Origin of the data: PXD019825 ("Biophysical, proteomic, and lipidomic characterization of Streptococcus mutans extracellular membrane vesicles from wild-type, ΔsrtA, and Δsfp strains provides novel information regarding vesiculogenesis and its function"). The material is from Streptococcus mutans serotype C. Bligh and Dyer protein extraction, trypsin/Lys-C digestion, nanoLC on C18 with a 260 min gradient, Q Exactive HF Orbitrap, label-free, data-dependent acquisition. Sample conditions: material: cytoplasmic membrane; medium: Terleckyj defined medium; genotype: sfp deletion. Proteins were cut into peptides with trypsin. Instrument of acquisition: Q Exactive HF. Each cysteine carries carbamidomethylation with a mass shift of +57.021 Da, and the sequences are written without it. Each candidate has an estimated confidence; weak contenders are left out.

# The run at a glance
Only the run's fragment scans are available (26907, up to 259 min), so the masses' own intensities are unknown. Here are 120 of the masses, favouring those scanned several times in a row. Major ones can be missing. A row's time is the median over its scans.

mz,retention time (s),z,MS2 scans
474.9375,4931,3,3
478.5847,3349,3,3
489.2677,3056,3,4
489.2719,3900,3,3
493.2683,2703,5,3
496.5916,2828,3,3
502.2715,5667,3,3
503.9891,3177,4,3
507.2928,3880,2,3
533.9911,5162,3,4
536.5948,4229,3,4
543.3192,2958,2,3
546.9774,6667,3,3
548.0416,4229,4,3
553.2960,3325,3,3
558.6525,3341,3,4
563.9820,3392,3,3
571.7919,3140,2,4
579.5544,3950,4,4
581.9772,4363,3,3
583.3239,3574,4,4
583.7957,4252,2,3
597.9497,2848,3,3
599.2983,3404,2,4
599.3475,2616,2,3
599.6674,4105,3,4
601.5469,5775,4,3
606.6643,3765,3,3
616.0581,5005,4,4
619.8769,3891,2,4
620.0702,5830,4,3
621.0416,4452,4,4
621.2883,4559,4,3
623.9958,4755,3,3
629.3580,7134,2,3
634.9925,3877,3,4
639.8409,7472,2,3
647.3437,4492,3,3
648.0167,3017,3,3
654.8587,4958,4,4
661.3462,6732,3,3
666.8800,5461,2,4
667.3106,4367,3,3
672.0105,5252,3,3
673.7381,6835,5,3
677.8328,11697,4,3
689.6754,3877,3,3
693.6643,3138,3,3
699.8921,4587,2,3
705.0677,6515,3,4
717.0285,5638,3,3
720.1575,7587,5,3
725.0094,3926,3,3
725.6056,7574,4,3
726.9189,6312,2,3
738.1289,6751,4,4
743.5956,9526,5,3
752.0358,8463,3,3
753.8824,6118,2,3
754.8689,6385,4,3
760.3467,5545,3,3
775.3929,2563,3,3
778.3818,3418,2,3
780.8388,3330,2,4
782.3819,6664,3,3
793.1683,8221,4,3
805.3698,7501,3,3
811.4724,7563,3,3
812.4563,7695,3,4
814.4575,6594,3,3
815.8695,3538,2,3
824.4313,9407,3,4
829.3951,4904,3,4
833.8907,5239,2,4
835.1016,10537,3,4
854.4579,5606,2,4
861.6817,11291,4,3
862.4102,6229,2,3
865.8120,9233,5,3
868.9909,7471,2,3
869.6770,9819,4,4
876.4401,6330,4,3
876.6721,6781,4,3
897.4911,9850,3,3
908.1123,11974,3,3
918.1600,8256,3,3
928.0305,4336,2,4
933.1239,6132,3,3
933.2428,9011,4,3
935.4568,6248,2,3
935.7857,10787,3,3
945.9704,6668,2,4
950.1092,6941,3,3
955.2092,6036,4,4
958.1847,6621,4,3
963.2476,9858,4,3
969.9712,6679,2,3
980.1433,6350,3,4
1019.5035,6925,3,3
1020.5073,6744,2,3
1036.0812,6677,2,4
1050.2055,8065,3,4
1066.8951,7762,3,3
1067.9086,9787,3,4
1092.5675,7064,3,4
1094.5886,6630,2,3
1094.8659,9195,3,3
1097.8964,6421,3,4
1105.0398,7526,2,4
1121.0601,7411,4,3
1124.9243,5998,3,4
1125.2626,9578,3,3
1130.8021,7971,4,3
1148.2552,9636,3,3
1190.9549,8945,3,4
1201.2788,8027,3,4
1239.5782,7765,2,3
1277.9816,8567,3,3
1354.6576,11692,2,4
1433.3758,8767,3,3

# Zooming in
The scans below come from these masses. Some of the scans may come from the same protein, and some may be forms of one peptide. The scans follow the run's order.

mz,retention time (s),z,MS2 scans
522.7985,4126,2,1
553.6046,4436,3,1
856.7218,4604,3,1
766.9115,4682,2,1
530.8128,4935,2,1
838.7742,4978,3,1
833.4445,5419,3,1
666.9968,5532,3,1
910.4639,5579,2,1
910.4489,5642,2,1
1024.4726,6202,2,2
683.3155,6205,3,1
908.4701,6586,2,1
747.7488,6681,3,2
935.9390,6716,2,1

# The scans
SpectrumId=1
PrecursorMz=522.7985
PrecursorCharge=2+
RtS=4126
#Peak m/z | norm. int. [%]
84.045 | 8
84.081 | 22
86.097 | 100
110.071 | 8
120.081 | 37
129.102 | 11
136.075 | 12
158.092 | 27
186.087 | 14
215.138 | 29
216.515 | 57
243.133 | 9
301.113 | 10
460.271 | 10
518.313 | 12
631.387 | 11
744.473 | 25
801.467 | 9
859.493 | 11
Sequence: NADLILVMR
Confidence in the match: confident
From: ABC transporter ATP-binding protein (IGS65_003580, A0AAX1K4F0)
Peak annotations:
86.10 → Imm-L/I
158.09 → a2
186.09 → b2
301.11 → b3
518.31 → y4
631.39 → y5
744.47 → y6
859.49 → y7

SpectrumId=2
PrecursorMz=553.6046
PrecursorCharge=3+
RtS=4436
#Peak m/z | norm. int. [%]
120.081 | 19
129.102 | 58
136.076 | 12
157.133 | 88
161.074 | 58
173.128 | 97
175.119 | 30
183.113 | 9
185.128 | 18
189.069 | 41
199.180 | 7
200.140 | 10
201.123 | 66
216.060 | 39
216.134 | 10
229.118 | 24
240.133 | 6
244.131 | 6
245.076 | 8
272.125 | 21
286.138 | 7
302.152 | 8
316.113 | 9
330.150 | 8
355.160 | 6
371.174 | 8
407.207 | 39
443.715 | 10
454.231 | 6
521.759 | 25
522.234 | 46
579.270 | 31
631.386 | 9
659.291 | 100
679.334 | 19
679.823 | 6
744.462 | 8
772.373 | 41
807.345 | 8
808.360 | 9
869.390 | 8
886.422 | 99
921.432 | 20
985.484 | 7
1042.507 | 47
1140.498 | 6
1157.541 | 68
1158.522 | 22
Sequence: GMISIDGVNIHDMTR
Confidence in the match: confident
From: ABC transporter ATP-binding protein (IGS65_003580, A0AAX1K4F0)
Peak annotations:
161.07 → a2
173.13 → IS-CO internal
175.12 → y1
183.11 → IS-H2O internal
189.07 → b2
201.12 → IS internal
229.12 → ID internal
272.13 → DGV internal
286.14 → IDG internal
302.15 → b3
330.15 → y5++
371.17 → b4-H2O
407.21 → y3
443.72 → y7++
521.76 → y9++
522.23 → y4
579.27 → y10++
659.29 → y5
679.33 → y12++
772.37 → y6
869.39 → y7-NH3
886.42 → y7
985.48 → y8
1042.51 → y9
1140.50 → y10-NH3
1157.54 → y10

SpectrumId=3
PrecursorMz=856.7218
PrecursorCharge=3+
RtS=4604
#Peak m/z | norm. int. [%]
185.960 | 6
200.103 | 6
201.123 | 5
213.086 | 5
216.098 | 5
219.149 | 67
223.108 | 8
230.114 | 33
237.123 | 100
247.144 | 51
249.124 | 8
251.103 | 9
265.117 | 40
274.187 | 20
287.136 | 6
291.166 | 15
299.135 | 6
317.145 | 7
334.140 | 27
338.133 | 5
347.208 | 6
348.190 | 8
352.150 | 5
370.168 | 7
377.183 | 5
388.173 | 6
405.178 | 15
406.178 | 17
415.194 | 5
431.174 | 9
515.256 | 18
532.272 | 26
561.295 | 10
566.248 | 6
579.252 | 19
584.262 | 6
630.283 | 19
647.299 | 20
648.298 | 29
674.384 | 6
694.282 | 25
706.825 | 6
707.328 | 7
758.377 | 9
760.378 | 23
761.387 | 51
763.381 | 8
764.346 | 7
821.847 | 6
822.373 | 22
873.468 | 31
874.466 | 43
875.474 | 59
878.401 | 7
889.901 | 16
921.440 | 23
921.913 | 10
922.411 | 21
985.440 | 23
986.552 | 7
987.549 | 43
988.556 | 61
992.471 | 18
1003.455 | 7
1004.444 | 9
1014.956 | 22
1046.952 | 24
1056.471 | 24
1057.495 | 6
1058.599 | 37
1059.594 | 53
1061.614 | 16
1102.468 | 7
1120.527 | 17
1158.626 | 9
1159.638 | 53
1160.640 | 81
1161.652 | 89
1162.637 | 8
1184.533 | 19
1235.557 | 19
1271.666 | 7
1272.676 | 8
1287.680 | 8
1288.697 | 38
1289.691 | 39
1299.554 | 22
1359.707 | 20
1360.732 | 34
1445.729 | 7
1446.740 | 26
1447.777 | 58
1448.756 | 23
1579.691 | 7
Sequence: VFTQSYSLDDIDQAYKDM[+15.9949]QER
Confidence in the match: confident
From: Zinc-dependent alcohol dehydrogenase family protein (IGS65_009140, A0AAX1K303)
Peak annotations:
219.15 → a2
247.14 → b2
287.14 → y2-NH3
348.19 → b3
415.19 → y3-NH3
515.26 → y4-CH4SO
579.25 → y4
584.26 → y9-NH3++
630.28 → y5-CH4SO
694.28 → y5
706.83 → y11++
707.33 → y11++ isotope
758.38 → y6-CH4SO
764.35 → y12++
821.85 → y13++
822.37 → y6
878.40 → y14++
921.44 → y7-CH4SO
921.91 → y15++
922.41 → y15++ isotope
985.44 → y7
992.47 → y8-CH4SO
1003.46 → y16++
1014.96 → y17-CH4SO++
1046.95 → y17++
1056.47 → y8
1102.47 → y18-NH3++
1184.53 → y9
1235.56 → y10-CH4SO
1299.55 → y10

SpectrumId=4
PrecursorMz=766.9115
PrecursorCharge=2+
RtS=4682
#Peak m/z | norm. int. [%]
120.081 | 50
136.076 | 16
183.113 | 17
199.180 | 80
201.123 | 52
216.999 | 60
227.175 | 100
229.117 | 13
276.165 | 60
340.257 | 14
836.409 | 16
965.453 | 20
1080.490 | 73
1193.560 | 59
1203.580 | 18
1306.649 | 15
Sequence: LLILDEATSSVDTR
Confidence in the match: possible
Competing matches: ILILDEATSSVDTR, unlikely
From: ABC transporter ATP-binding protein (IGS65_003580, A0AAX1K4F0)
Peak annotations, assuming the first:
199.18 → a2
201.12 → LD-CO internal
227.18 → b2
229.12 → LD internal
276.17 → y2
340.26 → b3
836.41 → y8
965.45 → y9
1080.49 → y10
1193.56 → y11
1306.65 → y12

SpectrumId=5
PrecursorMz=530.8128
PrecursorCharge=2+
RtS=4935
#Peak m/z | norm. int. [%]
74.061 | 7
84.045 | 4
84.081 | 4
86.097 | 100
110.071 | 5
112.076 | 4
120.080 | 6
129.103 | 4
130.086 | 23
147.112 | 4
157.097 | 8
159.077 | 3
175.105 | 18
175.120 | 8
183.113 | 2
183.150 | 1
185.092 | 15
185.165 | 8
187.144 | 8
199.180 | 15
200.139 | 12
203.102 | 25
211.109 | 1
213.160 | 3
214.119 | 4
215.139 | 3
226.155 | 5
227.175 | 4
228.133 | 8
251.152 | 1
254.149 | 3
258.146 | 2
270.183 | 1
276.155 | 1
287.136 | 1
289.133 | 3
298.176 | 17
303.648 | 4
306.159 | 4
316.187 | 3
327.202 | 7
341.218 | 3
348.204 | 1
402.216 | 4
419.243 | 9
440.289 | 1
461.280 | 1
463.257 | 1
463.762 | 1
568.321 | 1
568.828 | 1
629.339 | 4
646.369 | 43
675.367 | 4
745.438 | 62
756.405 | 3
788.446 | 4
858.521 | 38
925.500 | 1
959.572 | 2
Sequence: TTIVNLLMR
Confidence in the match: confident
From: ABC transporter ATP-binding protein (IGS65_003580, A0AAX1K4F0)
Peak annotations:
74.06 → a1
86.10 → Imm-L/I
175.11 → a2
175.12 → y1
185.09 → b2-H2O
185.17 → IV-CO internal
187.14 → TI-CO internal
199.18 → LL-CO internal
200.14 → NL-CO internal
203.10 → b2
213.16 → IV internal
214.12 → VN internal
215.14 → TI internal
227.18 → LL internal
228.13 → NL internal
289.13 → y2-NH3
298.18 → b3-H2O
306.16 → y2
316.19 → b3
327.20 → IVN internal
341.22 → NLL internal
402.22 → y3-NH3
419.24 → y3
440.29 → IVNL internal
629.34 → y5-NH3
646.37 → y5
745.44 → y6
858.52 → y7
959.57 → y8

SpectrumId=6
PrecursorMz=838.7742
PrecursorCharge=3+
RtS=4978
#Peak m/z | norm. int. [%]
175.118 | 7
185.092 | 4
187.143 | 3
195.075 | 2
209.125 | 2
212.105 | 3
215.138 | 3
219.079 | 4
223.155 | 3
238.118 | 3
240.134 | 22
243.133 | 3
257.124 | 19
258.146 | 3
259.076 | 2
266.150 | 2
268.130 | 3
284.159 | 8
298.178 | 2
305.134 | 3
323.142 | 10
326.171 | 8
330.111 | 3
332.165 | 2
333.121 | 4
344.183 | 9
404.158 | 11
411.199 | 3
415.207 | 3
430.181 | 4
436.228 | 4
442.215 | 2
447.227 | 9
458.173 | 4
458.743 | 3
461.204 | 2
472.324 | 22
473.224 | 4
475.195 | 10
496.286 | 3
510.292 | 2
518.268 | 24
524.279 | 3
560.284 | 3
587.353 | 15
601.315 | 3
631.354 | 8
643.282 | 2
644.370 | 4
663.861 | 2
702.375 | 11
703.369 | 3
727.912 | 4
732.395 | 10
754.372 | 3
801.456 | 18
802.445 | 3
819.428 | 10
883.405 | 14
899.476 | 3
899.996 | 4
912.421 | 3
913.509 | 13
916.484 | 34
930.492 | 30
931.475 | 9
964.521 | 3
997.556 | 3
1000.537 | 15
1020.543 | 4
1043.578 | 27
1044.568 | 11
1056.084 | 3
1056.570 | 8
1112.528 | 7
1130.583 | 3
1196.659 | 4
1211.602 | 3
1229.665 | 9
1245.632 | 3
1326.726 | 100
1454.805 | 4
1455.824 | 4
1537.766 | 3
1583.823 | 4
Sequence: AGQM[+15.9949]AIETIEKPSVIEVDDAIIR
Confidence in the match: confident
From: Zinc-dependent alcohol dehydrogenase family protein (IGS65_009140, A0AAX1K303)
Peak annotations:
175.12 → y1
185.09 → PS internal
187.14 → TI-CO internal
215.14 → TI internal
219.08 → M[+15.9949]A internal
240.13 → EK-H2O internal
243.13 → IE internal
257.12 → b3
258.15 → EK internal
266.15 → PSV-H2O internal
284.16 → PSV internal
326.17 → IET-H2O internal
332.17 → M[+15.9949]AI internal
333.12 → GQM[+15.9949] internal
344.18 → IET internal
404.16 → b4
411.20 → b5-CH4SO
458.17 → b5-NH3
461.20 → M[+15.9949]AIE internal
472.32 → y4
473.22 → ETIE internal
475.20 → b5
524.28 → b6-CH4SO
587.35 → y5
663.86 → y12++
702.38 → y6
727.91 → y13++
754.37 → b8-CH4SO
801.46 → y7
930.49 → y8
1043.58 → y9
1056.08 → y19++
1229.67 → y11
1326.73 → y12
1454.81 → y13
Likely also present: NAHIGFNEPGTAFSSQTHLVDLTPSTIAANSR [z=4] - b4 436.23, y4 447.23, y5 518.27, y6 631.35, y7 732.40, y8 819.43, b8 883.41, y9 916.48

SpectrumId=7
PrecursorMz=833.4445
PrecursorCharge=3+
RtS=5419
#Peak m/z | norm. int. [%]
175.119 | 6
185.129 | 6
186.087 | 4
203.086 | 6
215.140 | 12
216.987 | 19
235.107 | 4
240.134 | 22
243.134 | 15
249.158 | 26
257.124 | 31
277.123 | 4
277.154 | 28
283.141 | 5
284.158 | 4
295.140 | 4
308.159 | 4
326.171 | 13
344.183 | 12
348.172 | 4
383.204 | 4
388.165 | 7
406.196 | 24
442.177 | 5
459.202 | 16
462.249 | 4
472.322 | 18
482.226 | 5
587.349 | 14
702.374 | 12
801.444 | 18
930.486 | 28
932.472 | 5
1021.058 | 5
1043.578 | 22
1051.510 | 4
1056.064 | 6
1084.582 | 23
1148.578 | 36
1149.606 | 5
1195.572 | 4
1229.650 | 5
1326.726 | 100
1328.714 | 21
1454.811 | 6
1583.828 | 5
Relative to scan 6, this peptide measures about 15.99 Da lighter. Shared peaks include scan 6's y6, y7, y8, y9, y11, y12, y13 and y19++. Shifted by that mass: that scan's b4 to 388.17, b5 to 459.20.
Sequence: AGQMAIETIEKPSVIEVDDAIIR
Confidence in the match: confident
From: Zinc-dependent alcohol dehydrogenase family protein (IGS65_009140, A0AAX1K303)
Peak annotations:
175.12 → y1
185.13 → AI internal
186.09 → GQ internal
203.09 → MA internal
215.14 → TI internal
243.13 → IE internal
257.12 → b3
284.16 → PSV internal
326.17 → IET-H2O internal
344.18 → IET internal
388.17 → b4
442.18 → b5-NH3
459.20 → b5
472.32 → y4
587.35 → y5
702.37 → y6
801.44 → y7
930.49 → y8
1043.58 → y9
1056.06 → y19++
1229.65 → y11
1326.73 → y12
1454.81 → y13

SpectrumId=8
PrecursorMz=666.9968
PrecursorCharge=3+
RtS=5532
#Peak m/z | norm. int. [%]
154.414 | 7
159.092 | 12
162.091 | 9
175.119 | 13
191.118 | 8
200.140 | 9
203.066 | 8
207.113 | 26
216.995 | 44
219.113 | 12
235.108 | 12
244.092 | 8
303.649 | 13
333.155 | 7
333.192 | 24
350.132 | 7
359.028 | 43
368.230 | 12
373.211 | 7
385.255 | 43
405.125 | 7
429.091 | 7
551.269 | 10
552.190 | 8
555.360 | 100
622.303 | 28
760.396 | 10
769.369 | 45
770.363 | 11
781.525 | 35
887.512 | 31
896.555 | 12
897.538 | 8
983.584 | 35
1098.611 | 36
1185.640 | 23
Sequence: KQFENLNDQLFASMWK
Confidence in the match: probable
From: ABC transporter ATP-binding protein (IGS65_003580, A0AAX1K4F0)
Peak annotations:
159.09 → Imm-W
333.19 → y2
551.27 → y4
622.30 → y5
760.40 → b6
769.37 → y6
Likely also present: FSDSDLIGLPIR [z=2] - y1 175.12, b2 235.11, y3 385.26, b5 552.19, y5 555.36, y7 781.53, y8 896.56, y9 983.58, y10 1098.61

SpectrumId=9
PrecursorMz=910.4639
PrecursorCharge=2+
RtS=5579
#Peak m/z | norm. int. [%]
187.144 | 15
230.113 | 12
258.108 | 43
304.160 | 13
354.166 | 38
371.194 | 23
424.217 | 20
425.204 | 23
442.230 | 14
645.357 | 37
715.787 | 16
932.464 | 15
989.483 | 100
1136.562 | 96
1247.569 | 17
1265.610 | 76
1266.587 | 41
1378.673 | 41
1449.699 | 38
Sequence: QELALEFGATDIVEER
Confidence in the match: probable
From: Zinc-dependent alcohol dehydrogenase family protein (IGS65_009140, A0AAX1K303)
Peak annotations:
230.11 → a2
258.11 → b2
304.16 → y2
354.17 → b3-NH3
371.19 → b3
424.22 → b4-H2O
425.20 → b4-NH3
442.23 → b4
645.36 → y5
932.46 → y8
989.48 → y9
1136.56 → y10
1247.57 → y11-H2O
1265.61 → y11
1378.67 → y12
1449.70 → y13

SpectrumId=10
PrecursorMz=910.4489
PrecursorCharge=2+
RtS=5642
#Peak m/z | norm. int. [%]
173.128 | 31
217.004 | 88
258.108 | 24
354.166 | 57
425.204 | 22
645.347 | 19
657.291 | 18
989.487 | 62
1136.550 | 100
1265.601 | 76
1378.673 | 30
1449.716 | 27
The same precursor as scan 9. Shared peaks include scan 9's b2, y5, y9, y10, y11, y12 and y13.
Sequence: QELALEFGATDIVEER
Confidence in the match: probable
From: Zinc-dependent alcohol dehydrogenase family protein (IGS65_009140, A0AAX1K303)
Peak annotations:
258.11 → b2
354.17 → b3-NH3
425.20 → b4-NH3
645.35 → y5
989.49 → y9
1136.55 → y10
1265.60 → y11
1378.67 → y12
1449.72 → y13

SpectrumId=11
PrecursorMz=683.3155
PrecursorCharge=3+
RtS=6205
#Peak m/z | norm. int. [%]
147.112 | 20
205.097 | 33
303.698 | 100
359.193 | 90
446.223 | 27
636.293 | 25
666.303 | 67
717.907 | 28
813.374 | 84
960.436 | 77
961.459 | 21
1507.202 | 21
Sequence: VEGNVNFDNVFFGYSPDK
Confidence in the match: probable
From: ABC transporter ATP-binding protein (IGS65_003580, A0AAX1K4F0)
Peak annotations:
147.11 → y1
205.10 → FG internal
359.19 → y3
446.22 → y4
666.30 → y6
813.37 → y7
960.44 → y8

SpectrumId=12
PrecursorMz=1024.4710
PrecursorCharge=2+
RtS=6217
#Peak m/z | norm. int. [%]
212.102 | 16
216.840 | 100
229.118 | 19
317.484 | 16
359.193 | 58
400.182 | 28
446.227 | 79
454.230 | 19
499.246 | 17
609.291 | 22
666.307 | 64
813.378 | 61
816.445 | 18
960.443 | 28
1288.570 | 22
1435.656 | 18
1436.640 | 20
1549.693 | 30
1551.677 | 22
Same neutral mass as scan 11, in a different charge state and at about the same time. Shared peaks include scan 11's y3, y4, y6, y7 and y8.
Sequence: VEGNVNFDNVFFGYSPDK
Confidence in the match: confident
From: ABC transporter ATP-binding protein (IGS65_003580, A0AAX1K4F0)
Peak annotations:
229.12 → b2
359.19 → y3
400.18 → b4
446.23 → y4
499.25 → b5
609.29 → y5
666.31 → y6
813.38 → y7
960.44 → y8
1288.57 → y11
1435.66 → y12
1549.69 → y13

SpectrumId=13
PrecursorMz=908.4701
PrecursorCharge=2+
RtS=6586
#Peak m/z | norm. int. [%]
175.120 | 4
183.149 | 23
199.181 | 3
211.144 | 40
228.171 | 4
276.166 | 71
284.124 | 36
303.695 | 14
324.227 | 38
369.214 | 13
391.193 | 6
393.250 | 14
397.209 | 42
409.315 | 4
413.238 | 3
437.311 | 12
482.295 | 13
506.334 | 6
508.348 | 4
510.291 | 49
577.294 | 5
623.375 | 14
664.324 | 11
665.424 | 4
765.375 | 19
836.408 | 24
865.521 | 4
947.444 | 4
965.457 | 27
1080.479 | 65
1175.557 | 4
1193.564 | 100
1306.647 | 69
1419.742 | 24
Sequence: DAPLLILDEATSSVDTR
Confidence in the match: confident
From: ABC transporter ATP-binding protein (IGS65_003580, A0AAX1K4F0)
Peak annotations:
175.12 → y1
183.15 → PL-CO internal
211.14 → PL internal
276.17 → y2
284.12 → b3
324.23 → PLL internal
369.21 → a4
391.19 → y3
397.21 → b4
437.31 → PLLI internal
482.30 → a5
510.29 → b5
577.29 → y5
623.38 → b6
664.32 → y6
665.42 → PLLILD internal
765.38 → y7
836.41 → y8
947.44 → y9-H2O
965.46 → y9
1080.48 → y10
1175.56 → y11-H2O
1193.56 → y11
1306.65 → y12
1419.74 → y13

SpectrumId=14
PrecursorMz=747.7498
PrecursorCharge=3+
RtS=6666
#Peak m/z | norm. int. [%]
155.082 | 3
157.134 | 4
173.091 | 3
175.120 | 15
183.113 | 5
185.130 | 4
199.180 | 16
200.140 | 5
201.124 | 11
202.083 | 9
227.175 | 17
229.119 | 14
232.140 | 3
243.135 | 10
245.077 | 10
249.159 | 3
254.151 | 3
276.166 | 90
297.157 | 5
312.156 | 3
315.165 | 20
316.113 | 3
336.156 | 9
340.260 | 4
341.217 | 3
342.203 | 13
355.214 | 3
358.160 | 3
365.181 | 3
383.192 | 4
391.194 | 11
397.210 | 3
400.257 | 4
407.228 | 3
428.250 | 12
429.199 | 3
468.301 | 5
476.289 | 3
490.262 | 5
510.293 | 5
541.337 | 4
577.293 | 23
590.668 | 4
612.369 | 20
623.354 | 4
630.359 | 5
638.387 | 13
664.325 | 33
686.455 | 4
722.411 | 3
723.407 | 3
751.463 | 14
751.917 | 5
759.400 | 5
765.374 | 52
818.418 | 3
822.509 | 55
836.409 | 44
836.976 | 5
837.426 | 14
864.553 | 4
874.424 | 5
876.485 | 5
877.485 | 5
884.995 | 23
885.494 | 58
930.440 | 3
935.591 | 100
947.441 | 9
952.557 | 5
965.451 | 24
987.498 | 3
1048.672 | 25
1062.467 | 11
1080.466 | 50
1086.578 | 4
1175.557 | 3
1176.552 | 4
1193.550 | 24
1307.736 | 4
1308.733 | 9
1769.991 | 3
Compared with scan 13, this peptide measures about 425.30 Da heavier. Recurring here: scan 13's y3, y5, y6, y7, y8, y9, y10 and y11. Moved by the same mass: scan 13's b4 to 822.51 (b8 here), b5 to 935.59 (b9 here), b6 to 1048.67 (b10 here).
Sequence: ALLKDAPLLILDEATSSVDTR
Confidence in the match: confident
From: ABC transporter ATP-binding protein (IGS65_003580, A0AAX1K4F0)
Peak annotations:
155.08 → AT-H2O internal
157.13 → a2
173.09 → AT internal
175.12 → y1
185.13 → b2
199.18 → LL-CO internal
227.18 → LL internal
229.12 → LD internal
245.08 → DE internal
276.17 → y2
316.11 → DEA internal
340.26 → LLI internal
342.20 → ILD internal
355.21 → b7++
358.16 → LDE internal
383.19 → y7++
391.19 → y3
397.21 → DAPL internal
429.20 → LDEA internal
468.30 → b9++
490.26 → y4
541.34 → b5
577.29 → y5
612.37 → b6
664.33 → y6
765.37 → y7
822.51 → b8
836.41 → y8
876.49 → b17++
935.59 → b9
947.44 → y9-H2O
965.45 → y9
1048.67 → b10
1062.47 → y10-H2O
1080.47 → y10
1175.56 → y11-H2O
1176.55 → y11-NH3
1193.55 → y11
Likely also present: LSNLIEVTAYIPGIGHNLQEHSVVLIR [z=4] - b2 201.12, b3 315.17, b4 428.25, y6 686.46, y8 952.56, y11 1307.74

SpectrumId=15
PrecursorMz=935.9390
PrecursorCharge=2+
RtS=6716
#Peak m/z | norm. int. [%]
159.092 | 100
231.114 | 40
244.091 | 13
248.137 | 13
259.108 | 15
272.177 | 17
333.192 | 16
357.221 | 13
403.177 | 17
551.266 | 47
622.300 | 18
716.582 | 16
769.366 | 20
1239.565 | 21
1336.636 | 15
Compared with scan 8, the neutral mass is about 128.11 Da lighter. Recurring here: that scan's y2, y4, y5 and y6.
Sequence: QFENLNDQLFASMWK
Confidence in the match: probable
From: ABC transporter ATP-binding protein (IGS65_003580, A0AAX1K4F0)
Peak annotations:
159.09 → Imm-W
244.09 → EN internal
248.14 → a2
259.11 → b2-NH3
333.19 → y2
551.27 → y4
622.30 → y5
769.37 → y6
1239.57 → y10

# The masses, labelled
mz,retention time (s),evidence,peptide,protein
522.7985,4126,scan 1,NADLILVMR,ABC transporter ATP-binding protein (A0AAX1K4F0)
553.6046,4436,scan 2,GMISIDGVNIHDMTR,ABC transporter ATP-binding protein (A0AAX1K4F0)
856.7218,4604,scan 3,VFTQSYSLDDIDQAYKDM[+15.9949]QER,Zinc-dependent alcohol dehydrogenase family protein (A0AAX1K303)
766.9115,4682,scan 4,LLILDEATSSVDTR (I or L uncertain),ABC transporter ATP-binding protein (A0AAX1K4F0)
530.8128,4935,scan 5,TTIVNLLMR,ABC transporter ATP-binding protein (A0AAX1K4F0)
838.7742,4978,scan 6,AGQM[+15.9949]AIETIEKPSVIEVDDAIIR,Zinc-dependent alcohol dehydrogenase family protein (A0AAX1K303)
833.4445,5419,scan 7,AGQMAIETIEKPSVIEVDDAIIR,Zinc-dependent alcohol dehydrogenase family protein (A0AAX1K303)
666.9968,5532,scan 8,KQFENLNDQLFASMWK,ABC transporter ATP-binding protein (A0AAX1K4F0)
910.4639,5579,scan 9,QELALEFGATDIVEER,Zinc-dependent alcohol dehydrogenase family protein (A0AAX1K303)
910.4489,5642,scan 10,QELALEFGATDIVEER,Zinc-dependent alcohol dehydrogenase family protein (A0AAX1K303)
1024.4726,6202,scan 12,VEGNVNFDNVFFGYSPDK,ABC transporter ATP-binding protein (A0AAX1K4F0)
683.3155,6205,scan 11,VEGNVNFDNVFFGYSPDK,ABC transporter ATP-binding protein (A0AAX1K4F0)
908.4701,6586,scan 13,DAPLLILDEATSSVDTR,ABC transporter ATP-binding protein (A0AAX1K4F0)
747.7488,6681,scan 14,ALLKDAPLLILDEATSSVDTR,ABC transporter ATP-binding protein (A0AAX1K4F0)
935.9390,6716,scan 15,QFENLNDQLFASMWK,ABC transporter ATP-binding protein (A0AAX1K4F0)

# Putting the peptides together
- Scans 1, 2, 4, 5, 8, 11, 12, 13, 14 and 15: 9 peptides of ABC transporter ATP-binding protein (IGS65_003580, A0AAX1K4F0). These scans cover residues 228-243, 340-357, 384-392, 399-413, 493-513 and 543-551 of its 584 residues.
- Scans 3, 6, 7, 9 and 10: 3 peptides of Zinc-dependent alcohol dehydrogenase family protein (IGS65_009140, A0AAX1K303). These scans cover residues 9-31, 208-223 and 318-338 of its 349 residues.